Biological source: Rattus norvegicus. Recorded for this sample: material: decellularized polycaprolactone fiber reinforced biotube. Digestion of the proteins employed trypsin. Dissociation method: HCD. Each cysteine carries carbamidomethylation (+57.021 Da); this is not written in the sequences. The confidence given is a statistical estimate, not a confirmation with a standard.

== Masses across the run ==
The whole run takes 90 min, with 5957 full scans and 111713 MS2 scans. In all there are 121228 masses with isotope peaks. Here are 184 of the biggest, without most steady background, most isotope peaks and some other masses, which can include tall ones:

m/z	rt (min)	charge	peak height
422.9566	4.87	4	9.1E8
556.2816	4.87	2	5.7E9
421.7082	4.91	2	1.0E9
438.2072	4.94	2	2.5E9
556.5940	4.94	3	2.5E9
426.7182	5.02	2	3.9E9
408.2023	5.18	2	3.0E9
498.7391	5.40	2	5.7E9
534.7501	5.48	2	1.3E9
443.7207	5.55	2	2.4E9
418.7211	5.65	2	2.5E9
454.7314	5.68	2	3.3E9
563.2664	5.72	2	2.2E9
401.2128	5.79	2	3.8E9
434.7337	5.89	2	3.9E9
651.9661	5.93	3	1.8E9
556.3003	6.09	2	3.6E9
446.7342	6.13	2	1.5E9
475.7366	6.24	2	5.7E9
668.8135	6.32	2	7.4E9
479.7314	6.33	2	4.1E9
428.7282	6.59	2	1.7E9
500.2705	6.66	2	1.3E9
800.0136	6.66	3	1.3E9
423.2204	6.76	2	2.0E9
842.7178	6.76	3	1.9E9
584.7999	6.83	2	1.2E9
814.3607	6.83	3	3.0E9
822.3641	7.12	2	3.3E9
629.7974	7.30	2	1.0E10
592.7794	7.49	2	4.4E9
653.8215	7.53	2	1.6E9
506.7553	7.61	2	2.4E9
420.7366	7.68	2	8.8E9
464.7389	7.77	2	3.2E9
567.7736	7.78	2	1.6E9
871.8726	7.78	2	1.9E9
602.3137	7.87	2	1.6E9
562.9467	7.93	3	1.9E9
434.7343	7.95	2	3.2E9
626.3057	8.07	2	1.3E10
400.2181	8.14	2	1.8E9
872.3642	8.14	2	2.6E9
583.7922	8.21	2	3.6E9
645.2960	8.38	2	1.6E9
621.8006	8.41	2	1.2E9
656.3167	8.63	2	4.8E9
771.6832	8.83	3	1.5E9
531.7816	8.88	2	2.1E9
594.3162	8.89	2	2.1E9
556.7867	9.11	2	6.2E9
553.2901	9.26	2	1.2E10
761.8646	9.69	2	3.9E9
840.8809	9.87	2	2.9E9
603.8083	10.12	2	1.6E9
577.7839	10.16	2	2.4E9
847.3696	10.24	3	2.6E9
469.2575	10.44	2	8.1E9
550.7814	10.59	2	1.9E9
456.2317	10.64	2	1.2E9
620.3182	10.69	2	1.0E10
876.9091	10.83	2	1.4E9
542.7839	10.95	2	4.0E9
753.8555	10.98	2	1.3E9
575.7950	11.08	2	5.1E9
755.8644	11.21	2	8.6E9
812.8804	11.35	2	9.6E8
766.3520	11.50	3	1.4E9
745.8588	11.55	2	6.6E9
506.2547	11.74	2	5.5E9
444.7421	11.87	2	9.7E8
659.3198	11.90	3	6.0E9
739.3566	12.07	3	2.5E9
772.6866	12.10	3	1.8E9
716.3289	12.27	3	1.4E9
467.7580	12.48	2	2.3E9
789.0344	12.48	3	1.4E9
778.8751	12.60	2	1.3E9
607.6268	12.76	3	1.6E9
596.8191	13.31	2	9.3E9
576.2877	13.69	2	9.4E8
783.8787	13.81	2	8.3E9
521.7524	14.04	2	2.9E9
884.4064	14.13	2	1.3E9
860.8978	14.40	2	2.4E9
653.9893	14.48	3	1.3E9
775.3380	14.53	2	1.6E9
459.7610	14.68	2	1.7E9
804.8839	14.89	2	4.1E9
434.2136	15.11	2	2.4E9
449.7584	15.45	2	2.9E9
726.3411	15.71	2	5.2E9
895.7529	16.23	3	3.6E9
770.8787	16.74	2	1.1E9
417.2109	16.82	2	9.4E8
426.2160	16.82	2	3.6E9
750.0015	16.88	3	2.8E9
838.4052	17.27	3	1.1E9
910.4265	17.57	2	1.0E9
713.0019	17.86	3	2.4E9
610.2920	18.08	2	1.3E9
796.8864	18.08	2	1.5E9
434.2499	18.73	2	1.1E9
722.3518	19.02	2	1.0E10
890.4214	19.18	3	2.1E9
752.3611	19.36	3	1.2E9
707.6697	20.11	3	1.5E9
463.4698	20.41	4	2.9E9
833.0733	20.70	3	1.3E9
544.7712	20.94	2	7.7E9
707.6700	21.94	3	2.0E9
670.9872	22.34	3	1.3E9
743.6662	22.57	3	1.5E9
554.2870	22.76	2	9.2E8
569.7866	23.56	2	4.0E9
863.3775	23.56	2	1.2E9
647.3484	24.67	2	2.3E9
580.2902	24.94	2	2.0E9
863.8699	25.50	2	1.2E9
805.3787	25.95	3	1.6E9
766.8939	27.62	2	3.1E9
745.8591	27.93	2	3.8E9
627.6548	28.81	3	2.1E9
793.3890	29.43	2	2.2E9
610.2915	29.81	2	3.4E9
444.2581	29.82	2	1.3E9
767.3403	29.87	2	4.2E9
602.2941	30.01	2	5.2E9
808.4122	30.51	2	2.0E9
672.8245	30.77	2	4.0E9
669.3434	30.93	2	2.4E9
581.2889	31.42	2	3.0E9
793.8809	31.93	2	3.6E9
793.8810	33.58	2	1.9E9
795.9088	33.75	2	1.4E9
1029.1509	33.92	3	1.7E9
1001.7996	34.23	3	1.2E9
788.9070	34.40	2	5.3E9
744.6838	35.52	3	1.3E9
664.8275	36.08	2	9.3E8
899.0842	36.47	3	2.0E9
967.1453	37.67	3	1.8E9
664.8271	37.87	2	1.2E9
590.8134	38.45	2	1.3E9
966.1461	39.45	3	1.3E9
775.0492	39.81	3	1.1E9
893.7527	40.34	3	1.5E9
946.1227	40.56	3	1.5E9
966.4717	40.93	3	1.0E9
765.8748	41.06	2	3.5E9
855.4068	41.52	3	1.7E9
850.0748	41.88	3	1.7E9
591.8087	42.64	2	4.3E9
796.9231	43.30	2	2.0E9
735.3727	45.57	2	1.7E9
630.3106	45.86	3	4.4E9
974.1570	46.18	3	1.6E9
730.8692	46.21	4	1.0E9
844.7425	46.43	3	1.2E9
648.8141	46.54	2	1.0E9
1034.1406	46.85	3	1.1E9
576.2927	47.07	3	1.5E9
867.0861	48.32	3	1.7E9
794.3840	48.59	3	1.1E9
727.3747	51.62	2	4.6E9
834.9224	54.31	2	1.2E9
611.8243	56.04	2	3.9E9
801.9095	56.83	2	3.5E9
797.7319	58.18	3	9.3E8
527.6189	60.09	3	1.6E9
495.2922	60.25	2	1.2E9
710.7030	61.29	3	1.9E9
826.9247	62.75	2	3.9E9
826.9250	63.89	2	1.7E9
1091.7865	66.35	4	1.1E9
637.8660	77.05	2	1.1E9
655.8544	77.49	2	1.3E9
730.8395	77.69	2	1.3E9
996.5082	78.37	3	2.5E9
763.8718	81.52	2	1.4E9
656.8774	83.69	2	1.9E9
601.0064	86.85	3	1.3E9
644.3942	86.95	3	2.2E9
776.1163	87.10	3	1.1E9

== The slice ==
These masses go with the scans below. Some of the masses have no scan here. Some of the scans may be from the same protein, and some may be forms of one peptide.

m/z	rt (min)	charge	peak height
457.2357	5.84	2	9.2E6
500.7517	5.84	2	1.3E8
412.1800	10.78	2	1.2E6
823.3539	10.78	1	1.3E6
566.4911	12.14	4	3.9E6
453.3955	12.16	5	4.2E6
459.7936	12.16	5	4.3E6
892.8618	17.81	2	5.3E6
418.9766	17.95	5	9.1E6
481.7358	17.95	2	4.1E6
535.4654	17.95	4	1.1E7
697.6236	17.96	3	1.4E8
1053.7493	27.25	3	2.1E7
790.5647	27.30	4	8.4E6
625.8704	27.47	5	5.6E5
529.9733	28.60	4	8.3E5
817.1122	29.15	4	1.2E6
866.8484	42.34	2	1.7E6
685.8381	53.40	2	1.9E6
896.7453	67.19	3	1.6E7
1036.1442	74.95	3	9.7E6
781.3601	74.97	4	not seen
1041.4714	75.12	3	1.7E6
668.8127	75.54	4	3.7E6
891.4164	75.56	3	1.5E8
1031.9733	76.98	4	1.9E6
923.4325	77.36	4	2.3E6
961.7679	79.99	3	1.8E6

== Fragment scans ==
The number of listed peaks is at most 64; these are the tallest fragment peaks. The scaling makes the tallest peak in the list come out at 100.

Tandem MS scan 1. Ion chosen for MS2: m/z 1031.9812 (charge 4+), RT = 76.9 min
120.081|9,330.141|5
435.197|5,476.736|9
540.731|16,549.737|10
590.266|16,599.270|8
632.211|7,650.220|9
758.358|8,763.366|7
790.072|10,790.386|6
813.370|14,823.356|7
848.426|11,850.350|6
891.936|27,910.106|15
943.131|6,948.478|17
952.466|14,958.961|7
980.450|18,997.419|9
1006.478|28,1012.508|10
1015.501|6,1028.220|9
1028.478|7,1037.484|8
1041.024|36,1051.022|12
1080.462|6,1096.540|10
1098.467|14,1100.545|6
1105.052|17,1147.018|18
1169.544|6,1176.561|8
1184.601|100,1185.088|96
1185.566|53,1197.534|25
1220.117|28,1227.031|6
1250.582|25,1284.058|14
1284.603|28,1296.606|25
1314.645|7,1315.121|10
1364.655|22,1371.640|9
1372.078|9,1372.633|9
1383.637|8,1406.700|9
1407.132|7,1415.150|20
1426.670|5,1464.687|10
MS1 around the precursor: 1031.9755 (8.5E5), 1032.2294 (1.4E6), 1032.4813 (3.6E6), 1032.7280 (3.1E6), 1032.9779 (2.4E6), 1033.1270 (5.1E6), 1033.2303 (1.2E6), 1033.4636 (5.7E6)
What each peak is: immonium F at 120.081 | int(SNQ) at 330.141 | b3 at 435.197 | b9-18(2+) at 540.731 | b9(2+) at 549.737 | b10-18(2+) at 590.266 | b10(2+) at 599.270 | y13(2+) at 763.366 | y21(3+) at 790.386 | b14(2+) at 813.370 | y7 at 823.356 | y15(2+) at 848.426 | b7 at 850.350 | y16(2+) at 891.936 | y17(2+) at 948.478 | b8 at 997.419 | y18(2+) at 1012.508 | y9 at 1037.484 | y19(2+) at 1041.024 | b9-18 at 1080.462 | y20-17(2+) at 1096.540 | b9 at 1098.467 | y20(2+) at 1105.052 | a10 at 1169.544 | y21-17(2+) at 1176.561 | b10 at 1197.534 | y22(2+) at 1250.582 | b11 at 1296.606 | y24(2+) at 1371.640 | b12 at 1383.637 | y25(2+) at 1415.150 | y12 at 1426.670 | y26(2+) at 1464.687
Best match: DYRTGPCFTVVSNQMCQGQLSGIVCTKTLCCATVGR [99%]

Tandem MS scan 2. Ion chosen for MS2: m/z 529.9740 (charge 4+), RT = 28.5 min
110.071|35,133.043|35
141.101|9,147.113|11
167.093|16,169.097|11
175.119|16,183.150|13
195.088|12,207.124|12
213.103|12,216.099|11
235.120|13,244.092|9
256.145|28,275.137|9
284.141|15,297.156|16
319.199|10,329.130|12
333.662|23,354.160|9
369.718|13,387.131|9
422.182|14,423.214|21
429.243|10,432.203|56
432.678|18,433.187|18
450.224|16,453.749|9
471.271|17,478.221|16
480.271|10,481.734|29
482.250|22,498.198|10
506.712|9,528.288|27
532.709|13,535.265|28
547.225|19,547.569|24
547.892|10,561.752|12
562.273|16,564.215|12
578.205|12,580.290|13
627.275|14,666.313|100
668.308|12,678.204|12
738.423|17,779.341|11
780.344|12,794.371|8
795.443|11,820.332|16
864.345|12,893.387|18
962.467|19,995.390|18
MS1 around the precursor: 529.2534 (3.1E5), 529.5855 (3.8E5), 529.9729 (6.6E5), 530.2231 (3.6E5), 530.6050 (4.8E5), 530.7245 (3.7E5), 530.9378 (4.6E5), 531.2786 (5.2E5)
What each peak is: immonium H at 110.071 | immonium C(cam) at 133.043 | int(PA-28) at 141.101 | int(GH-28) at 167.093 | int(PA) at 169.097 | y1 at 175.119 | int(GH) at 195.088 | int(HP-28) at 207.124 | int(HP) at 235.120 | a2 at 256.145 | b2 at 284.141 | int(PAQ) at 297.156 | int(CPA) at 329.130 | y5(2+) at 333.662 | int(PCE) at 387.131 | y3 at 432.203 | b7(2+) at 432.678 | a4 at 450.224 | b4 at 478.221 | y8(2+) at 481.734 | b8(2+) at 498.198 | y13(3+) at 547.225 | y9(2+) at 561.752 | b9(2+) at 578.205 | y10(2+) at 627.275 | y5 at 666.313 | int(PCEMC) at 678.204 | y6 at 794.371 | y13(2+) at 820.332 | b7 at 864.345 | y8 at 962.467 | b8 at 995.390
Best match: (+26)-AWGHPCEMCPAQPHPCR [65%]

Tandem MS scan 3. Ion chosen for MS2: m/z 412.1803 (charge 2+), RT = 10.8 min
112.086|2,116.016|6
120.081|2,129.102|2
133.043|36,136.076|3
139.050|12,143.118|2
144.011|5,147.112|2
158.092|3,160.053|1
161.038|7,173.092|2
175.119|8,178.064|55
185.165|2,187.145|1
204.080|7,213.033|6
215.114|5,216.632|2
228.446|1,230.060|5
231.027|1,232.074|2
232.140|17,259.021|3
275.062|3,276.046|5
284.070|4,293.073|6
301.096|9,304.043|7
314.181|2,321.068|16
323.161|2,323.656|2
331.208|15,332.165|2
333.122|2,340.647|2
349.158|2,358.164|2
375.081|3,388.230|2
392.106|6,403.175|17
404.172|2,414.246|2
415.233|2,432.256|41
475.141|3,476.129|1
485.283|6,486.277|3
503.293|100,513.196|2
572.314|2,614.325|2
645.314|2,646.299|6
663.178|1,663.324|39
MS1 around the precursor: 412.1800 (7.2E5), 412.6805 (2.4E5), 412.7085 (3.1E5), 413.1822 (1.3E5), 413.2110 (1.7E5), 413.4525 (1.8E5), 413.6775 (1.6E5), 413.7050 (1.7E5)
What each peak is: immonium R-17 at 112.086 | a1 at 133.043 | y1-17 at 158.092 | int(AT) at 173.092 | y1 at 175.119 | int(CA-28) at 204.080 | y2-17 at 215.114 | y4(2+) at 216.632 | int(CA) at 232.074 | y2 at 232.140 | a2 at 293.073 | y3-17 at 314.181 | b2 at 321.068 | y6-18(2+) at 323.161 | y6-17(2+) at 323.656 | y3 at 331.208 | y6(2+) at 332.165 | int(CAT) at 333.122 | b3 at 392.106 | prec-18(2+) at 403.175 | y4-18 at 414.246 | y4-17 at 415.233 | y4 at 432.256 | b4-18 at 475.141 | y5-18 at 485.283 | y5 at 503.293 | y6-18 at 645.314 | y6-17 at 646.299 | y6 at 663.324
Best match: CCATVGR [99%]

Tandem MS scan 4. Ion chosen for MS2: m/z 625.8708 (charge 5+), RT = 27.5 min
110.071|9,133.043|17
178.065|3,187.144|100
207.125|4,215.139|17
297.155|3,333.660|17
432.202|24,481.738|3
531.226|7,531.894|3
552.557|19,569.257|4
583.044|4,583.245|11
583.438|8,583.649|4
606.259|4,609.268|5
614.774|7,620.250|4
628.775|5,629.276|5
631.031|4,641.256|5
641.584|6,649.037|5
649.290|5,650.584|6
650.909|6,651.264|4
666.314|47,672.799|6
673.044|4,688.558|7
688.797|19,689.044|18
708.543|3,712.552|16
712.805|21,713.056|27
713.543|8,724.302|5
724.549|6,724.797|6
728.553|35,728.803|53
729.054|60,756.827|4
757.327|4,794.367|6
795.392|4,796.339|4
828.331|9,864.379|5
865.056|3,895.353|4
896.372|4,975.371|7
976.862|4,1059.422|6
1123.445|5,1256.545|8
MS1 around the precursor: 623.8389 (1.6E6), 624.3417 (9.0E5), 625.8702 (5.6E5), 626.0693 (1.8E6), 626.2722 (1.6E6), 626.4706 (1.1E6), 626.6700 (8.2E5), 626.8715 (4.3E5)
What each peak is: immonium H at 110.071 | immonium C(cam) at 133.043 | a2 at 187.144 | b2 at 215.139 | int(PAQ) at 297.155 | y5(2+) at 333.660 | y3 at 432.202 | y8(2+) at 481.738 | y13(3+) at 552.557 | y4 at 569.257 | y24(5+) at 583.044 | y24(5+)+i at 583.245 | y5-17 at 649.290 | y5 at 666.314 | y6 at 794.367 | y13(2+) at 828.331 | b15(2+) at 864.379
Best match: TLCCATVGRAWGHPCEM(ox)CPAQPHPCR [90%]

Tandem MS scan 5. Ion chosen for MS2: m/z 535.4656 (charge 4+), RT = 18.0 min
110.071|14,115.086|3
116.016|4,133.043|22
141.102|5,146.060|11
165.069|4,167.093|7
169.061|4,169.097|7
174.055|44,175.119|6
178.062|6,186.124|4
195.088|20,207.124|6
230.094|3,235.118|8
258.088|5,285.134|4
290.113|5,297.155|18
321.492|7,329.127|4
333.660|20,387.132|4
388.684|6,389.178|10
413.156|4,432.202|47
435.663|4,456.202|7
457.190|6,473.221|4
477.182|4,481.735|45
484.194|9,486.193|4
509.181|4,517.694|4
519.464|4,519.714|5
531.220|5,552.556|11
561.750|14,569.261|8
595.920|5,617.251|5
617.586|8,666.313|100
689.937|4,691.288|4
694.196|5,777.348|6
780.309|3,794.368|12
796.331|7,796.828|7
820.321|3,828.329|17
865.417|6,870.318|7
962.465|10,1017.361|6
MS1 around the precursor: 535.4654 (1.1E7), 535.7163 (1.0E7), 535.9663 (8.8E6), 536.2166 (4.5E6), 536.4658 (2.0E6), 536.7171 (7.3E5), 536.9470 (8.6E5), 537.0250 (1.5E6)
Relative to scan 4, the neutral mass is about 986.48 Da lighter. The peaks in common include scan 4's y3, y4, y5, y5(2+), y6, y8(2+), y13(2+) and y13(3+).
What each peak is: immonium H at 110.071 | immonium C(cam) at 133.043 | int(PA-28) at 141.102 | int(GH-28) at 167.093 | int(PA) at 169.097 | y1 at 175.119 | int(GH) at 195.088 | int(HP-28) at 207.124 | int(PC-28) at 230.094 | int(HP) at 235.118 | int(PC) at 258.088 | y4(2+) at 285.134 | b2 at 290.113 | int(PAQ) at 297.155 | y8(3+) at 321.492 | b3-18 at 329.127 | y5(2+) at 333.660 | int(PCE) at 387.132 | y6-17(2+) at 389.178 | int(W(diox)GH) at 413.156 | y3 at 432.202 | b7(2+) at 435.663 | a4 at 456.202 | y8-17(2+) at 473.221 | y8(2+) at 481.735 | b4 at 484.194 | b8(2+) at 509.181 | prec-64(4+) at 519.464 | prec-64(4+)+i at 519.714 | y13(3+) at 552.556 | y9(2+) at 561.750 | y4 at 569.261 | y15(3+) at 617.251 | y15(3+)+i at 617.586 | y5 at 666.313 | y16(3+) at 689.937 | int(PCEM(ox)C) at 694.196 | y6-17 at 777.348 | y6 at 794.368 | y13-64(2+) at 796.331 | y13-64(2+)+i at 796.828 | y13(2+) at 828.329 | y7 at 865.417 | b7 at 870.318 | y8 at 962.465 | b8 at 1017.361
Best match: AW(diox)GHPCEM(ox)CPAQPHPCR [85%]

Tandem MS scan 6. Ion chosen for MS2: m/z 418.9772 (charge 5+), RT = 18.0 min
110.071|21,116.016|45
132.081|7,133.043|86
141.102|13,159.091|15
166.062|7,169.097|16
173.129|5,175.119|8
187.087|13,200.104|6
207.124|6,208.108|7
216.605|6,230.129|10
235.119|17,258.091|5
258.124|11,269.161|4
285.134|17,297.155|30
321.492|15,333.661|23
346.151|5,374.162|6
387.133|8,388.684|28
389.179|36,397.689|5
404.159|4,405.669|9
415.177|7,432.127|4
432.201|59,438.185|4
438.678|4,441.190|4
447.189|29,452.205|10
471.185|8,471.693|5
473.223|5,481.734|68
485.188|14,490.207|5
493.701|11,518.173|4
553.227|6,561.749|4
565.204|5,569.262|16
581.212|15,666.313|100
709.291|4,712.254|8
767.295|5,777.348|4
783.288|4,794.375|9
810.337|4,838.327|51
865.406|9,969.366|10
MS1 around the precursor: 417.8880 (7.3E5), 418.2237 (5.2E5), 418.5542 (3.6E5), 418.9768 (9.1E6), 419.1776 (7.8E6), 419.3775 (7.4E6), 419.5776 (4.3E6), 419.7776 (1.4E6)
Against scan 5, this peptide measures about 47.98 Da lighter. The peaks in common include that scan's y4(2+), y5, y5(2+), y6, y7, y8(2+), y8(3+) and y9(2+). Moved by the same mass, divided by the ion's charge: that scan's b8 to 969.366, b8(2+) to 485.188.
What each peak is: immonium H at 110.071 | immonium C(cam) at 133.043 | int(PA-28) at 141.102 | immonium W at 159.091 | int(PA) at 169.097 | y1 at 175.119 | int(AQ) at 200.104 | int(HP-28) at 207.124 | y3(2+) at 216.605 | a2 at 230.129 | int(HP) at 235.119 | int(PC) at 258.091 | b2 at 258.124 | y4(2+) at 285.134 | int(PAQ) at 297.155 | y8(3+) at 321.492 | y5(2+) at 333.661 | int(PCE) at 387.133 | y6-17(2+) at 389.179 | y6(2+) at 397.689 | y3-17 at 415.177 | y3 at 432.201 | b4 at 452.205 | y8-17(2+) at 473.223 | y8(2+) at 481.734 | b8(2+) at 485.188 | int(PCEM) at 518.173 | y9(2+) at 561.749 | b9(2+) at 565.204 | y4 at 569.262 | y5 at 666.313 | b6 at 709.291 | y6-17 at 777.348 | y6 at 794.375 | a7 at 810.337 | b7 at 838.327 | y7 at 865.406 | b8 at 969.366
Best match: AWGHPCEMCPAQPHPCR [99%]

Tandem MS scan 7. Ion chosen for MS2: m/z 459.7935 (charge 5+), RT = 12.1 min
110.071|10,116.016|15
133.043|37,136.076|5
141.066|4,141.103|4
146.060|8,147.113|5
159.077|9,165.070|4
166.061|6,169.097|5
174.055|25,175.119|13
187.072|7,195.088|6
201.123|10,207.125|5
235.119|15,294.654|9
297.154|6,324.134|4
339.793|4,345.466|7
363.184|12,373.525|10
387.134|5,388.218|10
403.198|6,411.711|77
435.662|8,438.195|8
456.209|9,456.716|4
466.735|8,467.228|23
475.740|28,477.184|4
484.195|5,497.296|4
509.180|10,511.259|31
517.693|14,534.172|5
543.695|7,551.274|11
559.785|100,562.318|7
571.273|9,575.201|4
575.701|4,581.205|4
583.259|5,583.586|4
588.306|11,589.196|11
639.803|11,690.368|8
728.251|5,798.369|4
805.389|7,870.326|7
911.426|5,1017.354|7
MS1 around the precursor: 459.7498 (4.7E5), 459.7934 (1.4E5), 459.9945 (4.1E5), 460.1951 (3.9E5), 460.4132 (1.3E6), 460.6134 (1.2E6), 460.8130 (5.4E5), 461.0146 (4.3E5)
Against scan 5, the neutral mass is about 156.10 Da heavier. Shared peaks include that scan's b4, b7, b7(2+), b8, b8(2+) and y1. Shifted by that mass, divided by the ion's charge: that scan's y3 to 588.306 (y4 here), y4(2+) to 363.184 (y5(2+) here), y5(2+) to 411.711 (y6(2+) here), y8(2+) to 559.785 (y9(2+) here), y8(3+) to 373.525 (y9(3+) here).
What each peak is: immonium H at 110.071 | immonium C(cam) at 133.043 | int(PA-28) at 141.103 | int(PA) at 169.097 | y1 at 175.119 | int(GH) at 195.088 | int(HP-28) at 207.125 | int(HP) at 235.119 | y4(2+) at 294.654 | int(PAQ) at 297.154 | y5(2+) at 363.184 | y9(3+) at 373.525 | int(PCE) at 387.134 | y6-17(2+) at 403.198 | y6(2+) at 411.711 | b7(2+) at 435.662 | y7-17(2+) at 467.228 | y7(2+) at 475.740 | b4 at 484.195 | b8(2+) at 509.180 | y8(2+) at 511.259 | int(PCEM(ox)) at 534.172 | y9-17(2+) at 551.274 | y9(2+) at 559.785 | y4-17 at 571.273 | y4 at 588.306 | b9(2+) at 589.196 | y10(2+) at 639.803 | y6-17 at 805.389 | b7 at 870.326 | b8 at 1017.354
Best match: AW(diox)GHPCEM(ox)CPAQPHPCRR [80%] or AW(diox)GHP(ox)CEMCPAQPHPCRR [5%]
Too few site-determining ions to place the modification firmly.

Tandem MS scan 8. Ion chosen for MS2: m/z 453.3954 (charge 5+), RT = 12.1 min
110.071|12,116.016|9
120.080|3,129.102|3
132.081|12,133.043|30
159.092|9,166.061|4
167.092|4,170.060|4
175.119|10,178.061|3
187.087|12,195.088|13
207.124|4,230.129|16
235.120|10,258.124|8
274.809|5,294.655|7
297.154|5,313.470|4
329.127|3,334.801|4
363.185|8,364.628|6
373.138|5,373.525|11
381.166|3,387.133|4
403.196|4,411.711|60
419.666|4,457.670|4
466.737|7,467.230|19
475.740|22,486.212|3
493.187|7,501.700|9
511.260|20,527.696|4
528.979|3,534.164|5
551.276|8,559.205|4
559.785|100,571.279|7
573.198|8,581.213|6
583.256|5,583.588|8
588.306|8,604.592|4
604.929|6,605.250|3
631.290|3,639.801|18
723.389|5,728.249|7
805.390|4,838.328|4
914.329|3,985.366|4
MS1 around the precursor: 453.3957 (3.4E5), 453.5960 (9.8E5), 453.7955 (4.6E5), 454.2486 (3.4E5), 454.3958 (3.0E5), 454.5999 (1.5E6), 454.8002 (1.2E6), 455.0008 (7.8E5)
Against scan 6, the neutral mass is about 172.09 Da heavier. Recurring here: that scan's b2, b7 and y1.
What each peak is: immonium H at 110.071 | immonium C(cam) at 133.043 | immonium W at 159.092 | int(GH-28) at 167.092 | y1 at 175.119 | int(GH) at 195.088 | int(HP-28) at 207.124 | a2 at 230.129 | int(HP) at 235.120 | b2 at 258.124 | y6(3+) at 274.809 | y4(2+) at 294.655 | int(PAQ) at 297.154 | int(CPA) at 329.127 | y5(2+) at 363.185 | y9(3+) at 373.525 | int(WGH) at 381.166 | int(PCE) at 387.133 | y6-17(2+) at 403.196 | y6(2+) at 411.711 | b7(2+) at 419.666 | y7-17(2+) at 467.230 | y7(2+) at 475.740 | b8(2+) at 493.187 | y8(2+) at 511.260 | y9-17(2+) at 551.276 | y9(2+) at 559.785 | y4-17 at 571.279 | b9(2+) at 573.198 | y4 at 588.306 | y14(3+) at 604.592 | y14(3+)+i at 604.929 | y10-17(2+) at 631.290 | y10(2+) at 639.801 | y6-17 at 805.390 | b7 at 838.328 | b8 at 985.366
Best match: AWGHPCEM(ox)CPAQPHPCRR [99%]

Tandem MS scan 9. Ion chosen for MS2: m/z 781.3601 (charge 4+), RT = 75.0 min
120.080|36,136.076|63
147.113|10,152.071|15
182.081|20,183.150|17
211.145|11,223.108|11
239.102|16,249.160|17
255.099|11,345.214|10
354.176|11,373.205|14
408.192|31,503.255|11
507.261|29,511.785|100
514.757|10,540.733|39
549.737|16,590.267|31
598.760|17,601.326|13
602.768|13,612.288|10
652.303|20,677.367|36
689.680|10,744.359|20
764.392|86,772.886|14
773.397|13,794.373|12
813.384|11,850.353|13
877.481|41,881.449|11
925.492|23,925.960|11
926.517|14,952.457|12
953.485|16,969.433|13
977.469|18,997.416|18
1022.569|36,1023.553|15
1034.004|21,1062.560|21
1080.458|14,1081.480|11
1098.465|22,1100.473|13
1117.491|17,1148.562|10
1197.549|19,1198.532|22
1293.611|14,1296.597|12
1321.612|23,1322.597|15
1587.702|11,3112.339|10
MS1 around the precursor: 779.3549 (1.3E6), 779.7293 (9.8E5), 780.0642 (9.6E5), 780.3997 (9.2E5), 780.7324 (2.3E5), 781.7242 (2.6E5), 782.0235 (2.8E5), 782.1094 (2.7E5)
Compared with scan 1, this peptide measures about 1002.48 Da lighter. The peaks in common include scan 1's b7, b8, b9, b9(2+), b10, b11 and b14(2+).
What each peak is: immonium F at 120.080 | immonium Y at 136.076 | y1 at 147.113 | y3 at 408.192 | y4 at 507.261 | b9-18(2+) at 540.733 | b9(2+) at 549.737 | b10-18(2+) at 590.267 | y6 at 677.367 | y7 at 764.392 | b14(2+) at 813.384 | b7 at 850.353 | y8 at 877.481 | b8 at 997.416 | y10 at 1062.560 | b9-18 at 1080.458 | b9 at 1098.465 | b10 at 1197.549 | b11 at 1296.597
Best match: DYRTGPCFTVVSNQM(ox)CQGQLSGIVCTK [99%]

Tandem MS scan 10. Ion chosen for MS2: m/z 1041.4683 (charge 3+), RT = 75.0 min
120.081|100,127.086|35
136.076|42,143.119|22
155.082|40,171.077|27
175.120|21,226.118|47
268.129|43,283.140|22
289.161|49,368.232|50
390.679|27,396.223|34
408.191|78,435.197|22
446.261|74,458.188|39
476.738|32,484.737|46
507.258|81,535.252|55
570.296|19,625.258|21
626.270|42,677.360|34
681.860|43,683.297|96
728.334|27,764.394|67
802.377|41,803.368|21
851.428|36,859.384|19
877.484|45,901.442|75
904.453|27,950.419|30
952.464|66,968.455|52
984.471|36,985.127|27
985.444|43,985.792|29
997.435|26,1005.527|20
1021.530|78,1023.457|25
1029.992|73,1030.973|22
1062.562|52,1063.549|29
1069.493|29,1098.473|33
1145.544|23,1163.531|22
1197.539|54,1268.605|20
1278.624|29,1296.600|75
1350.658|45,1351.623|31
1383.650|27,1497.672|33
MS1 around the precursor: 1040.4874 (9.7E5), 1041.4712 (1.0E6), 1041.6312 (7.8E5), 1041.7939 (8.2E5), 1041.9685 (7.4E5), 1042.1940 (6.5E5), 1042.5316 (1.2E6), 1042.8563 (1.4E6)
The same neutral mass as scan 9, in a different charge state and at about the same time. Recurring here: that scan's b10, b11, y3, y4, y6, y7, y8 and y10.
What each peak is: immonium F at 120.081 | immonium Y at 136.076 | y3 at 408.191 | b3 at 435.197 | y4 at 507.258 | y6 at 677.360 | y7 at 764.394 | y8 at 877.484 | b8 at 997.435 | y9 at 1005.527 | y10 at 1062.562 | b9 at 1098.473 | b10 at 1197.539 | a11 at 1268.605 | b11 at 1296.600 | y12 at 1350.658 | b12 at 1383.650 | b13 at 1497.672
Best match: DYRTGPCFTVVSNQM(ox)CQGQLSGIVCTK [90%]

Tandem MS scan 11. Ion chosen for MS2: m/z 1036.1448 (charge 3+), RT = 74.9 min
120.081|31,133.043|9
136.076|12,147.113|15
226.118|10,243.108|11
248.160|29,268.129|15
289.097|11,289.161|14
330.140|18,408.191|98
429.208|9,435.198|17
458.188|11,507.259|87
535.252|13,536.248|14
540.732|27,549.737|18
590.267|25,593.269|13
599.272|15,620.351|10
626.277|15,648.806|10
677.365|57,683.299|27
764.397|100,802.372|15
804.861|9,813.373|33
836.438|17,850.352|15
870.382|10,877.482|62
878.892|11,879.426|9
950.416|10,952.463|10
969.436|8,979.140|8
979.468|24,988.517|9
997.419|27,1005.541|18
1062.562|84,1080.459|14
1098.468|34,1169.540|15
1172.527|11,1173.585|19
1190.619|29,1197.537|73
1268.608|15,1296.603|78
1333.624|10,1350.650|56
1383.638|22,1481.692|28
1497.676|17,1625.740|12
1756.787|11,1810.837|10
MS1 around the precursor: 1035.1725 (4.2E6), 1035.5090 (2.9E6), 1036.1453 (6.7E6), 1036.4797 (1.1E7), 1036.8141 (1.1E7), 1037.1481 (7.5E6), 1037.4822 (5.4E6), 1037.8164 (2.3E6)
Relative to scan 10, this peptide measures about 15.97 Da lighter. Shared peaks include that scan's y3, y4, y6, y7, y8, y9, y10 and y12.
What each peak is: immonium F at 120.081 | immonium C(cam) at 133.043 | immonium Y at 136.076 | y1 at 147.113 | int(NQ) at 243.108 | y2 at 248.160 | int(CQ) at 289.097 | int(SNQ) at 330.140 | y3 at 408.191 | int(VSNQ) at 429.208 | b3 at 435.198 | y4 at 507.259 | b4 at 536.248 | b9-18(2+) at 540.732 | b9(2+) at 549.737 | b10-18(2+) at 590.267 | b5 at 593.269 | b10(2+) at 599.272 | b11(2+) at 648.806 | y6 at 677.365 | y7 at 764.397 | b14-17(2+) at 804.861 | b14(2+) at 813.373 | b7 at 850.352 | b15-17(2+) at 870.382 | y8 at 877.482 | b15(2+) at 878.892 | y9-17 at 988.517 | b8 at 997.419 | y9 at 1005.541 | y10 at 1062.562 | b9-18 at 1080.459 | b9 at 1098.468 | a10 at 1169.540 | y11-17 at 1173.585 | y11 at 1190.619 | b10 at 1197.537 | a11 at 1268.608 | b11 at 1296.603 | y12-17 at 1333.624 | y12 at 1350.650 | b12 at 1383.638 | y13 at 1481.692 | b13 at 1497.676 | b14 at 1625.740 | b15 at 1756.787 | y16 at 1810.837
Best match: DYRTGPCFTVVSNQMCQGQLSGIVCTK [99%]

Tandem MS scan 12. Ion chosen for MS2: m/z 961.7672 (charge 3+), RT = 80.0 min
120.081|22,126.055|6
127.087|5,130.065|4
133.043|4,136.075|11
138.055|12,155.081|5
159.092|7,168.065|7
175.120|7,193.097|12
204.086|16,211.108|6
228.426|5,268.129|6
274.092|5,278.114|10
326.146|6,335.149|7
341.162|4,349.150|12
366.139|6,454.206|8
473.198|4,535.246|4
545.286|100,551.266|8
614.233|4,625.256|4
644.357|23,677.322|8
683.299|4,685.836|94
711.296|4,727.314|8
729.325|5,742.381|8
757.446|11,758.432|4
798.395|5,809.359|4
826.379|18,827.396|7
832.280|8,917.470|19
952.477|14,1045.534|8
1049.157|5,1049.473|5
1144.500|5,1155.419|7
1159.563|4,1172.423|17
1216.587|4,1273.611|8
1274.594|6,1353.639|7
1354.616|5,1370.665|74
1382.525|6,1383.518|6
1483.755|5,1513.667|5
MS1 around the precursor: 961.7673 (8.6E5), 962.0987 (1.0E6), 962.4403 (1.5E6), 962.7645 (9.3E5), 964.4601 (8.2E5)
What each peak is: none made
Best match: no confident match

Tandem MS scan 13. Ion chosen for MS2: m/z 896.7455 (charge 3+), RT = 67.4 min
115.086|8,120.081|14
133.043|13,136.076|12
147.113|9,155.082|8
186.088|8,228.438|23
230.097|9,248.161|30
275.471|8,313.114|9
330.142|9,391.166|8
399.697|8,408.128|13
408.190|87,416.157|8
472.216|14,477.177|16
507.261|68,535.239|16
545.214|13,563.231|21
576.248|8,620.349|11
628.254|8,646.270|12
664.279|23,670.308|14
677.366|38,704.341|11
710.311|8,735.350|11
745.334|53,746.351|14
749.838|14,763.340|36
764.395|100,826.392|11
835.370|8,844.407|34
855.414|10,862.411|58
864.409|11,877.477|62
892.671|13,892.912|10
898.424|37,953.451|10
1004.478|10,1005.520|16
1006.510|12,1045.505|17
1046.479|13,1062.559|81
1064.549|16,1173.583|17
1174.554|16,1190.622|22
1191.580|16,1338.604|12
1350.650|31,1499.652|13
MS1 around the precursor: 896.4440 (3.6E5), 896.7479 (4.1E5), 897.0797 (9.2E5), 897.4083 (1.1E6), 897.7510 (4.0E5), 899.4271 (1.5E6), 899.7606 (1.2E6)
Against scan 10, this peptide measures about 434.17 Da lighter. The peaks in common include that scan's y3, y4, y6, y7, y8, y10 and y12.
What each peak is: immonium F at 120.081 | immonium C(cam) at 133.043 | y1 at 147.113 | int(GP) at 155.082 | int(QG) at 186.088 | y2 at 248.161 | int(SNQ) at 330.142 | y3-17 at 391.166 | y3 at 408.190 | b4 at 416.157 | int(SNQM(ox)) at 477.177 | y4 at 507.261 | b5-18 at 545.214 | b5 at 563.231 | y5 at 620.349 | b6-18 at 646.270 | b6 at 664.279 | y6 at 677.366 | int(PCFTVV) at 704.341 | a7 at 735.350 | b7-18 at 745.334 | b7 at 763.340 | y7 at 764.395 | b8-18 at 844.407 | b8 at 862.411 | y8 at 877.477 | y18-17(2+) at 1004.478 | y10 at 1062.559 | y11-17 at 1173.583 | y11 at 1190.622 | y12 at 1350.650
Best match: TGPCFTVVSNQM(ox)CQGQLSGIVCTK [99%]

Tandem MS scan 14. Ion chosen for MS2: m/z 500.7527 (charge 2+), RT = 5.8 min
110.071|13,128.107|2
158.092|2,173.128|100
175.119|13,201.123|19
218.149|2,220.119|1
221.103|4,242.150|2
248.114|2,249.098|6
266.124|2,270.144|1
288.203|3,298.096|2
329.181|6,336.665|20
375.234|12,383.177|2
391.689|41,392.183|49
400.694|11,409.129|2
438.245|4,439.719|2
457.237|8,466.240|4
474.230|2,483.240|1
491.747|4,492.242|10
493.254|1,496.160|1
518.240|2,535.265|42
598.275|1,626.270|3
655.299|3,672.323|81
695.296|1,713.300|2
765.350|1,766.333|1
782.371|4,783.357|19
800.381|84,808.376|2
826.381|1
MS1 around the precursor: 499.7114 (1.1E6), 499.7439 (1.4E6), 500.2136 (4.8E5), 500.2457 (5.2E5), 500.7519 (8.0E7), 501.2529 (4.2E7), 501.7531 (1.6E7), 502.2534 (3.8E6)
What each peak is: immonium H at 110.071 | y1-17 at 158.092 | a2 at 173.128 | y1 at 175.119 | b2 at 201.123 | int(IQ) at 242.150 | int(QH) at 266.124 | y2 at 288.203 | int(HC) at 298.096 | b3 at 329.181 | y5(2+) at 336.665 | y3 at 375.234 | y6-18(2+) at 391.689 | y6-17(2+) at 392.183 | y6(2+) at 400.694 | a4 at 438.245 | y7(2+) at 457.237 | b4 at 466.240 | prec-18(2+) at 491.747 | prec-17(2+) at 492.242 | y4-17 at 518.240 | y4 at 535.265 | a5 at 598.275 | b5 at 626.270 | y5-17 at 655.299 | y5 at 672.323 | b6-18 at 695.296 | b6 at 713.300 | y6-18 at 782.371 | y6-17 at 783.357 | y6 at 800.381 | b7-18 at 808.376 | b7 at 826.381
Best match: SIQHCSIR [99%]

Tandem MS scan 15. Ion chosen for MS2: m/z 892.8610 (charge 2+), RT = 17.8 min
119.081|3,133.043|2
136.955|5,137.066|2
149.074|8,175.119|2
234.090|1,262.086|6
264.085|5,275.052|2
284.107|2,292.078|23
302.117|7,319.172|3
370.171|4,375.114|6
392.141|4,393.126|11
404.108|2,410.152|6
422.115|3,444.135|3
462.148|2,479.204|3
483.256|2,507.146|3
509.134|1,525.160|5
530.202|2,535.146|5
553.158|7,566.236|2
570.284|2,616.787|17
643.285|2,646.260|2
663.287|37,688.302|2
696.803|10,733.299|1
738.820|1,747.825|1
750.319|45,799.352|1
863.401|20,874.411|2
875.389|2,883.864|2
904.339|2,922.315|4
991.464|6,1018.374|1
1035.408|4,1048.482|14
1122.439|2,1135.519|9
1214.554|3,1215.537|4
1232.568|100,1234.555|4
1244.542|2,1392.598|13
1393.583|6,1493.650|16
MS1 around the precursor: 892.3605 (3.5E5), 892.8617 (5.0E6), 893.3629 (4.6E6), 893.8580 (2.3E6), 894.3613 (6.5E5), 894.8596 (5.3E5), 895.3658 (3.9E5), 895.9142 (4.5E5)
What each peak is: immonium C(cam) at 133.043 | y1 at 175.119 | int(CT-28) at 234.090 | int(CT) at 262.086 | a2 at 264.085 | b2 at 292.078 | y3 at 319.172 | int(PSGQ) at 370.171 | b3-18 at 375.114 | b3 at 393.126 | int(CTC-18) at 404.108 | int(CTC) at 422.115 | y4 at 479.204 | int(PSGQI) at 483.256 | a4 at 525.160 | b4-18 at 535.146 | b4 at 553.158 | y5 at 566.236 | int(PSGQIS) at 570.284 | y12(2+) at 616.787 | y6-17 at 646.260 | y6 at 663.287 | y13(2+) at 696.803 | y7-17 at 733.299 | y14-17(2+) at 738.820 | y7 at 750.319 | y8 at 863.401 | prec-18(2+) at 883.864 | b8 at 922.315 | y9 at 991.464 | b9-17 at 1018.374 | b9 at 1035.408 | y10 at 1048.482 | b10 at 1122.439 | y11 at 1135.519 | y12-18 at 1214.554 | y12-17 at 1215.537 | y12 at 1232.568 | y13 at 1392.598 | y14 at 1493.650
Best match: MCTCPSGQISPSCGSR [99%]

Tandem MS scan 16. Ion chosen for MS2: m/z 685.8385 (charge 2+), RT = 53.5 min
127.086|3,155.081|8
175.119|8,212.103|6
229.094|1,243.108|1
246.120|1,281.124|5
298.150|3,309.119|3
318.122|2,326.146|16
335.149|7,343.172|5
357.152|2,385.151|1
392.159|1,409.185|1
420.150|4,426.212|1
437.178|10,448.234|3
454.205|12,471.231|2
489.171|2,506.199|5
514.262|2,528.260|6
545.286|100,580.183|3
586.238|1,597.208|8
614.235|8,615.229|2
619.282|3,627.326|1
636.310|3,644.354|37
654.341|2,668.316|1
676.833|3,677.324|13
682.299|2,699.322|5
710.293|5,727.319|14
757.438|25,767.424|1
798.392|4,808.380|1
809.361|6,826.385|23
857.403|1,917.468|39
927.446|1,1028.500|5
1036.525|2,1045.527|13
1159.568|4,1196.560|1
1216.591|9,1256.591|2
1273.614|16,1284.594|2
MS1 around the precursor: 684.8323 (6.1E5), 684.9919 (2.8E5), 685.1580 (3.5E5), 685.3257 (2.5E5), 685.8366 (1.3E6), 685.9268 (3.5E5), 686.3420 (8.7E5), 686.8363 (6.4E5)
What each peak is: a2 at 127.086 | b2 at 155.081 | y1 at 175.119 | b3 at 212.103 | int(GGN) at 229.094 | int(NQ) at 243.108 | a4 at 298.150 | b4-17 at 309.119 | y2-17 at 318.122 | b4 at 326.146 | y2 at 335.149 | int(GGNQ) at 357.152 | a5 at 426.212 | b5-17 at 437.178 | y3 at 448.234 | b5 at 454.205 | y4-17 at 528.260 | y4 at 545.286 | a6 at 586.238 | b6-17 at 597.208 | b6 at 614.235 | y5-17 at 627.326 | y5 at 644.354 | prec-18(2+) at 676.833 | prec-17(2+) at 677.324 | a7 at 699.322 | b7-17 at 710.293 | b7 at 727.319 | y6 at 757.438 | a8 at 798.392 | b8-18 at 808.380 | b8-17 at 809.361 | b8 at 826.385 | y7 at 917.468 | y8-17 at 1028.500 | b10 at 1036.525 | y8 at 1045.527 | y9 at 1159.568 | b11 at 1196.560 | y10 at 1216.591 | y11-17 at 1256.591 | y11 at 1273.614
Best match: PGGNQCIVPICR [99%]

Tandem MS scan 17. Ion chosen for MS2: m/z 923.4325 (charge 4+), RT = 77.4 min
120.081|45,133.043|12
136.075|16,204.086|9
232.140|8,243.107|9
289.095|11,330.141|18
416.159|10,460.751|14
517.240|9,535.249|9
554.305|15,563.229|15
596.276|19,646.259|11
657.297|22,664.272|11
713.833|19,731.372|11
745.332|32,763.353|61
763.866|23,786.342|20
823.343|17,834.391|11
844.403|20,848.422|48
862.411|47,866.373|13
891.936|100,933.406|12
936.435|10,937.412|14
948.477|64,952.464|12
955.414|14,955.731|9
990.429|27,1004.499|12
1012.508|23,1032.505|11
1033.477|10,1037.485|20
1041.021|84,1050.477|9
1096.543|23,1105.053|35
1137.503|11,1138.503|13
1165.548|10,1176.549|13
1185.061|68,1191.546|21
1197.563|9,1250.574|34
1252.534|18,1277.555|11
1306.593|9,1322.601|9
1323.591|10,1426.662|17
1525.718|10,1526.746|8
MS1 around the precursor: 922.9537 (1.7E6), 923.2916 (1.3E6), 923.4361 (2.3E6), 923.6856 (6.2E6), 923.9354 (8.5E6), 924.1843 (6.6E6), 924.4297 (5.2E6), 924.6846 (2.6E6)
Against scan 1, the neutral mass is about 434.19 Da lighter. Recurring here: that scan's y12, y15(2+), y16(2+), y17(2+), y18(2+), y19(2+), y20(2+) and y22(2+). Shifted by that mass: scan 1's b7 to 416.159 (b4 here), b8 to 563.229 (b5 here), b9 to 664.272 (b6 here), b10 to 763.353 (b7 here), b11 to 862.411 (b8 here).
What each peak is: immonium F at 120.081 | immonium C(cam) at 133.043 | y2 at 232.140 | int(NQ) at 243.107 | int(CQ) at 289.095 | int(SNQ) at 330.141 | b4 at 416.159 | b5 at 563.229 | b6-18 at 646.259 | b6 at 664.272 | y12(2+) at 713.833 | b7-18 at 745.332 | b7 at 763.353 | y7 at 823.343 | b8-18 at 844.403 | y15(2+) at 848.422 | b8 at 862.411 | y16(2+) at 891.936 | y8 at 936.435 | y17(2+) at 948.477 | y18(2+) at 1012.508 | y19-17(2+) at 1032.505 | y9 at 1037.485 | y19(2+) at 1041.021 | y20-17(2+) at 1096.543 | y20(2+) at 1105.053 | y21-17(2+) at 1176.549 | y21(2+) at 1185.061 | b11 at 1191.546 | y22(2+) at 1250.574 | b12 at 1322.601 | y12 at 1426.662 | y13 at 1525.718
Best match: TGPCFTVVSNQMCQGQLSGIVCTKTLCCATVGR [99%]

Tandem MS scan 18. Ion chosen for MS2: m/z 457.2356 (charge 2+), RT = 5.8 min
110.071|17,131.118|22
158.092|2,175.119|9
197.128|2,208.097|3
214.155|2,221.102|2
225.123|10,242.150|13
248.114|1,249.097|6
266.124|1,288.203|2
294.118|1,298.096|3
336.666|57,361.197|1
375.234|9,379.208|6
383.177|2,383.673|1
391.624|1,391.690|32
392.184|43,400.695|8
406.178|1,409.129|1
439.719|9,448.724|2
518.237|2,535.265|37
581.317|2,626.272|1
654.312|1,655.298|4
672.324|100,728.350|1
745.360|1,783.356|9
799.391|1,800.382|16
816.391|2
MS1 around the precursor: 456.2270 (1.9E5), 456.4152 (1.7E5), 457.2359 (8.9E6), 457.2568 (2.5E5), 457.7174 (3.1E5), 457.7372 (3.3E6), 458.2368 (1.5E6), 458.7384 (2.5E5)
Relative to scan 14, this peptide measures about 87.03 Da lighter. The two peak together, so the shorter may have broken off the longer in the ion source. Shared peaks include scan 14's y1, y2, y3, y4, y5, y5(2+), y6 and y6(2+). Moved by the same mass: scan 14's b3 to 242.150 (b2 here), b4 to 379.208 (b3 here), b6 to 626.272 (b5 here).
What each peak is: immonium H at 110.071 | y1-17 at 158.092 | y1 at 175.119 | a2 at 214.155 | b2-17 at 225.123 | b2 at 242.150 | int(QH) at 266.124 | y2 at 288.203 | int(HC) at 298.096 | y5(2+) at 336.666 | b3-18 at 361.197 | y3 at 375.234 | b3 at 379.208 | y6-18(2+) at 391.690 | y6-17(2+) at 392.184 | y6(2+) at 400.695 | prec-17(2+) at 448.724 | y4-17 at 518.237 | y4 at 535.265 | b5 at 626.272 | y5-18 at 654.312 | y5-17 at 655.298 | y5 at 672.324 | y6-17 at 783.356 | y6 at 800.382
Best match: IQHCSIR [99%]

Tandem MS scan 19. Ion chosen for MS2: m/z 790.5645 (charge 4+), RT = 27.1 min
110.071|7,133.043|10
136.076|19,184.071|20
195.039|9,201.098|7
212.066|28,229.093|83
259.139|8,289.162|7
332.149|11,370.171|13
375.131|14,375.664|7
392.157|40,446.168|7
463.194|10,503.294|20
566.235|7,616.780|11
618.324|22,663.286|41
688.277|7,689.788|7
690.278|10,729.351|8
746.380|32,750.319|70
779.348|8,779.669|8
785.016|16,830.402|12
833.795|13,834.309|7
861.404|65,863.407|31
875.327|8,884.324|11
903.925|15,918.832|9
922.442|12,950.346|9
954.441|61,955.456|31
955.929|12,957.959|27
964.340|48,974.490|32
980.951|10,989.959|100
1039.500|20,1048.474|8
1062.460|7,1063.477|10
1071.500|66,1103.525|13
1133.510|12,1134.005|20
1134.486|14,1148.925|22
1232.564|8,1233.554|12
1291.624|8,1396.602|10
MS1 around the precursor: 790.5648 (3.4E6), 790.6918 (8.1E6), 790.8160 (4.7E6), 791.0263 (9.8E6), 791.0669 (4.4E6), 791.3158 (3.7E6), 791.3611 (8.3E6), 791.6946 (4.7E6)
Relative to scan 15, the neutral mass is about 1374.52 Da heavier. The peaks in common include that scan's y5, y6, y7, y8, y10, y12 and y12(2+).
What each peak is: immonium H at 110.071 | immonium C(cam) at 133.043 | y6(2+) at 332.149 | int(PSGQ) at 370.171 | y7(2+) at 375.664 | int(TCPS) at 446.168 | y5 at 566.235 | y12(2+) at 616.780 | y6 at 663.286 | y7 at 750.319 | b14(2+) at 833.795 | y8 at 863.407 | b15-18(2+) at 875.327 | b15(2+) at 884.324 | b16(2+) at 964.340 | y10 at 1048.474 | b20(2+) at 1148.925 | y12 at 1232.564
Best match: HSCGDGFCSRPNMCTCPSGQISPSCGSR [90%]
Further peaks fit a co-eluting peptide: NNYATM(ox)RPDSTEIDQDTINR [z=3] - b2 at 229.093 | y2 at 289.162 | b3 at 392.157 | b4 at 463.194 | y4 at 503.294 | y5 at 618.324 | y6 at 746.380 | y7 at 861.404 | y8 at 974.490 | y9 at 1103.525

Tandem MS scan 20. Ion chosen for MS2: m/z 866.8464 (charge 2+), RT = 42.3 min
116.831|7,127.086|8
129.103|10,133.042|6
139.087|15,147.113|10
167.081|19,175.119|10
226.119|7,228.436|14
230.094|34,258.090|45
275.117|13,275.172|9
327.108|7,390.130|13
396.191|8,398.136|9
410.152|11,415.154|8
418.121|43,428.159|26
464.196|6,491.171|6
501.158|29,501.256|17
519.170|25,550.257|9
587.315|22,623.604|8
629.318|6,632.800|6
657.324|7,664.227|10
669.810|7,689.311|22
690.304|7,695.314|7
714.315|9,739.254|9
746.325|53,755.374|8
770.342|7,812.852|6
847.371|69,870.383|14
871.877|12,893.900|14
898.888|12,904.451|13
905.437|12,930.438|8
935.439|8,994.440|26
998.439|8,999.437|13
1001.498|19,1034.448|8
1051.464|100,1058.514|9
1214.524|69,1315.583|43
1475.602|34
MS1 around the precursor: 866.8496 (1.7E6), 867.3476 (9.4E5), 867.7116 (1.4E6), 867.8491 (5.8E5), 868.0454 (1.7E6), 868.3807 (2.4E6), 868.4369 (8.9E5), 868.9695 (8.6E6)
What each peak is: immonium C(cam) at 133.042 | y1 at 175.119 | int(PQ) at 226.119 | a2 at 230.094 | b2 at 258.090 | a3 at 390.130 | b3 at 418.121 | y3 at 464.196 | a4 at 491.171 | b4-18 at 501.158 | b4 at 519.170 | b5-18 at 664.227 | y5 at 689.311 | b6 at 739.254 | y6 at 746.325 | y7 at 847.371 | y8 at 994.440 | y9-17 at 1034.448 | y9 at 1051.464 | y10 at 1214.524 | y11 at 1315.583 | y12 at 1475.602
Best match: (+26)-CACTYGFTGPQCER [90%]

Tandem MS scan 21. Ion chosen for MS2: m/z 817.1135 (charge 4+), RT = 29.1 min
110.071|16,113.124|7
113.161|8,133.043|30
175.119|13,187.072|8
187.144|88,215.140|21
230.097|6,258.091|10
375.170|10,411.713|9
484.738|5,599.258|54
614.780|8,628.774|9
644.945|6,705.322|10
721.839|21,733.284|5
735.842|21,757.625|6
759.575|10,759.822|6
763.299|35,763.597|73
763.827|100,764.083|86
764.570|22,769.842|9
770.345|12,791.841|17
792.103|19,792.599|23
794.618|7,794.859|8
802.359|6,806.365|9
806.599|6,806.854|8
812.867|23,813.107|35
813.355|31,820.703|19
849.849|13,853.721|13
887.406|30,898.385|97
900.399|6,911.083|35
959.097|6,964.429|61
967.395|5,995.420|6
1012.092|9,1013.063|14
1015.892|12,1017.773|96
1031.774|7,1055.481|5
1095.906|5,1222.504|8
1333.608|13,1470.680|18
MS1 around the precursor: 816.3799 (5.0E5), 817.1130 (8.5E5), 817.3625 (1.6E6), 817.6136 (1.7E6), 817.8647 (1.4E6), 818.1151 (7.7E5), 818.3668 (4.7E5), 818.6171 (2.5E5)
Relative to scan 4, this peptide measures about 140.11 Da heavier. The peaks in common include that scan's b2. Shifted by that mass, divided by the ion's charge: that scan's y13(2+) to 898.385 (y14(2+) here), y13(3+) to 599.258 (y14(3+) here).
What each peak is: immonium H at 110.071 | immonium C(cam) at 133.043 | y1 at 175.119 | a2 at 187.144 | b2 at 215.140 | int(PC-28) at 230.097 | int(PC) at 258.091 | b3 at 375.170 | y6(2+) at 411.713 | y14(3+) at 599.258 | y15(3+) at 644.945 | y11(2+) at 705.322 | b13(2+) at 735.842 | y12(2+) at 769.842 | y12(2+)+i at 770.345 | y20(3+) at 820.703 | y13(2+) at 849.849 | y21(3+) at 853.721 | y22(3+) at 887.406 | y14(2+) at 898.385 | y23(3+) at 911.083 | y24(3+) at 964.429 | y16(2+) at 995.420 | y25(3+) at 1017.773 | b21(2+) at 1222.504 | b12 at 1333.608 | b13 at 1470.680
Best match: TLCCATVGRAWGHPCEMCPAQPHPCRR [99%]

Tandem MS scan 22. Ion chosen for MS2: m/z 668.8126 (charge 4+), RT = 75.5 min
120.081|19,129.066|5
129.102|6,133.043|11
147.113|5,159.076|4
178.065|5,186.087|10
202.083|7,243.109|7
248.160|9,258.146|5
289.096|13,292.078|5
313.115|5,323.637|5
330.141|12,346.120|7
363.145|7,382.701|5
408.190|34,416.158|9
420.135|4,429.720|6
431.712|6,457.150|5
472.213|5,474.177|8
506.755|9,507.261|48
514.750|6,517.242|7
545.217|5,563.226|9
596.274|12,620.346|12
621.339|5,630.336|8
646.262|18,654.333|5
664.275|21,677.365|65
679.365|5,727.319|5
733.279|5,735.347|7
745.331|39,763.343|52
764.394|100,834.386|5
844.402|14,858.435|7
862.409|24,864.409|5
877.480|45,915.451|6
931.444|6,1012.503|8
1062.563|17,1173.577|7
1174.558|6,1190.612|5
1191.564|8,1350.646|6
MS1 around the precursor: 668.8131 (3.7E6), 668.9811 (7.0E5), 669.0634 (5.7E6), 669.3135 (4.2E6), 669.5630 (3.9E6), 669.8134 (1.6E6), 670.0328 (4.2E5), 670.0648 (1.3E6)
Relative to scan 13, this peptide measures about 15.99 Da lighter. Shared peaks include that scan's y4, y5, y6, y7, y8, y10, y11 and y12.
What each peak is: immonium F at 120.081 | y1-18 at 129.102 | immonium C(cam) at 133.043 | y1 at 147.113 | b2 at 159.076 | int(QG) at 186.087 | int(SN) at 202.083 | int(NQ) at 243.109 | y2 at 248.160 | int(LSG) at 258.146 | int(CQ) at 289.096 | int(MC) at 292.078 | int(SNQ) at 330.141 | int(CQG) at 346.120 | y7(2+) at 382.701 | y3 at 408.190 | b4 at 416.158 | int(QMC) at 420.135 | int(CQGQ) at 474.177 | y4 at 507.261 | b5-18 at 545.217 | b5 at 563.226 | y5 at 620.346 | b6-18 at 646.262 | b6 at 664.275 | y6 at 677.365 | a7 at 735.347 | b7-18 at 745.331 | b7 at 763.343 | y7 at 764.394 | b8-18 at 844.402 | b8 at 862.409 | y8 at 877.480 | b9-18 at 931.444 | y10 at 1062.563 | y11-17 at 1173.577 | y11 at 1190.612 | y12 at 1350.646
Best match: TGPCFTVVSNQMCQGQLSGIVCTK [99%]

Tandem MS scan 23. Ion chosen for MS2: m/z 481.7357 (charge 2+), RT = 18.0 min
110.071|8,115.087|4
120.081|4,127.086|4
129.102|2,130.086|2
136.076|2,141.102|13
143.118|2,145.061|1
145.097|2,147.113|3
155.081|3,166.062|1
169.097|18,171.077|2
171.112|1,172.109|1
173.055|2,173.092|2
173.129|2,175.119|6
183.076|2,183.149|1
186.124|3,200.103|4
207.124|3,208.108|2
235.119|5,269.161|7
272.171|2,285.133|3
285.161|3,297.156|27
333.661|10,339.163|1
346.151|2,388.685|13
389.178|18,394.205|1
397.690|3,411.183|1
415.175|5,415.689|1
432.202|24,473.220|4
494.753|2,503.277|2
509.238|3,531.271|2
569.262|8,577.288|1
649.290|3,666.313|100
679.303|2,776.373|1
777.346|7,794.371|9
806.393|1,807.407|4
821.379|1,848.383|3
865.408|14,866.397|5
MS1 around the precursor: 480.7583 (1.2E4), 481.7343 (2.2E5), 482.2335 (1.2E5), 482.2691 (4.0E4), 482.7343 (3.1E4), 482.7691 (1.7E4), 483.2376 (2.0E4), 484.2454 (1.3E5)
Relative to scan 6, the neutral mass is about 1128.39 Da lighter. The two peak together, so the shorter may have broken off the longer in the ion source. Recurring here: that scan's y3, y4, y4(2+), y5, y5(2+), y6, y6(2+) and y7.
What each peak is: immonium H at 110.071 | a2 at 141.102 | b2 at 169.097 | int(AQ-28) at 172.109 | y1 at 175.119 | int(AQ) at 200.103 | int(PH-28) at 207.124 | int(PH) at 235.119 | a3 at 269.161 | y4(2+) at 285.133 | b3 at 297.156 | y5(2+) at 333.661 | y6-17(2+) at 389.178 | b4 at 394.205 | y6(2+) at 397.690 | y3-17 at 415.175 | y3 at 432.202 | prec-17(2+) at 473.220 | b5 at 531.271 | y4 at 569.262 | y5-17 at 649.290 | y5 at 666.313 | y6-17 at 777.346 | y6 at 794.371 | y7-17 at 848.383 | y7 at 865.408
Best match: PAQPHPCR [99%]

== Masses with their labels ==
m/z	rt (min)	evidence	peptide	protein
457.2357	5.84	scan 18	IQHCSIR	Fbn1
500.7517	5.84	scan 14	SIQHCSIR	Fbn1
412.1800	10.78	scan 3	CCATVGR	Fbn1
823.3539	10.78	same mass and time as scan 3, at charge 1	CCATVGR	Fbn1
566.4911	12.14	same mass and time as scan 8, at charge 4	AWGHPCEM(ox)CPAQPHPCRR	Fbn1
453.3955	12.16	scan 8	AWGHPCEM(ox)CPAQPHPCRR	Fbn1
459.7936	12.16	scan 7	AW(diox)GHPCEM(ox)CPAQPHPCRR (site uncertain)	Fbn1
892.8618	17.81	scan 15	MCTCPSGQISPSCGSR	Fbn1
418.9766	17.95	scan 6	AWGHPCEMCPAQPHPCR	Fbn1
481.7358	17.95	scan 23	PAQPHPCR	Fbn1
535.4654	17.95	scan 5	AW(diox)GHPCEM(ox)CPAQPHPCR	Fbn1
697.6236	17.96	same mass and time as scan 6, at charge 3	AWGHPCEMCPAQPHPCR	Fbn1
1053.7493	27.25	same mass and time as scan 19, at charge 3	HSCGDGFCSRPNMCTCPSGQISPSCGSR	Fbn1
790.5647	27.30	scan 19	HSCGDGFCSRPNMCTCPSGQISPSCGSR	Fbn1
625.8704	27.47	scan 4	TLCCATVGRAWGHPCEM(ox)CPAQPHPCR	Fbn1
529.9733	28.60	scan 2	(+26)-AWGHPCEMCPAQPHPCR (uncertain)	Fbn1, if the peptide is right
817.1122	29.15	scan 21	TLCCATVGRAWGHPCEMCPAQPHPCRR	Fbn1
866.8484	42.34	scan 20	(+26)-CACTYGFTGPQCER	Fbn1
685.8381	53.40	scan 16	PGGNQCIVPICR	Fbn1
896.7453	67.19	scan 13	TGPCFTVVSNQM(ox)CQGQLSGIVCTK	Fbn1
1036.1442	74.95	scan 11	DYRTGPCFTVVSNQMCQGQLSGIVCTK	Fbn1
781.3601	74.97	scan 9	DYRTGPCFTVVSNQM(ox)CQGQLSGIVCTK	Fbn1
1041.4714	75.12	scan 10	DYRTGPCFTVVSNQM(ox)CQGQLSGIVCTK	Fbn1
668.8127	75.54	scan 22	TGPCFTVVSNQMCQGQLSGIVCTK	Fbn1
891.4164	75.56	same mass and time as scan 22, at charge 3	TGPCFTVVSNQMCQGQLSGIVCTK	Fbn1
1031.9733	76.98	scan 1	DYRTGPCFTVVSNQMCQGQLSGIVCTKTLCCATVGR	Fbn1
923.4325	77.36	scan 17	TGPCFTVVSNQMCQGQLSGIVCTKTLCCATVGR	Fbn1
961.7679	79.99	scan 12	no label	-

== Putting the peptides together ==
- Scans 1, 3, 4, 5, 6, 7, 8, 9, 10, 11, 13, 14, 15, 16, 17, 18, 19, 20, 21, 22 and 23: 16 peptides of Fibrillin-1 (Fbn1, A6HPX0). These scans cover residues 75-122 and 166-233 of its 2872 residues. Scan 2 may belong here too.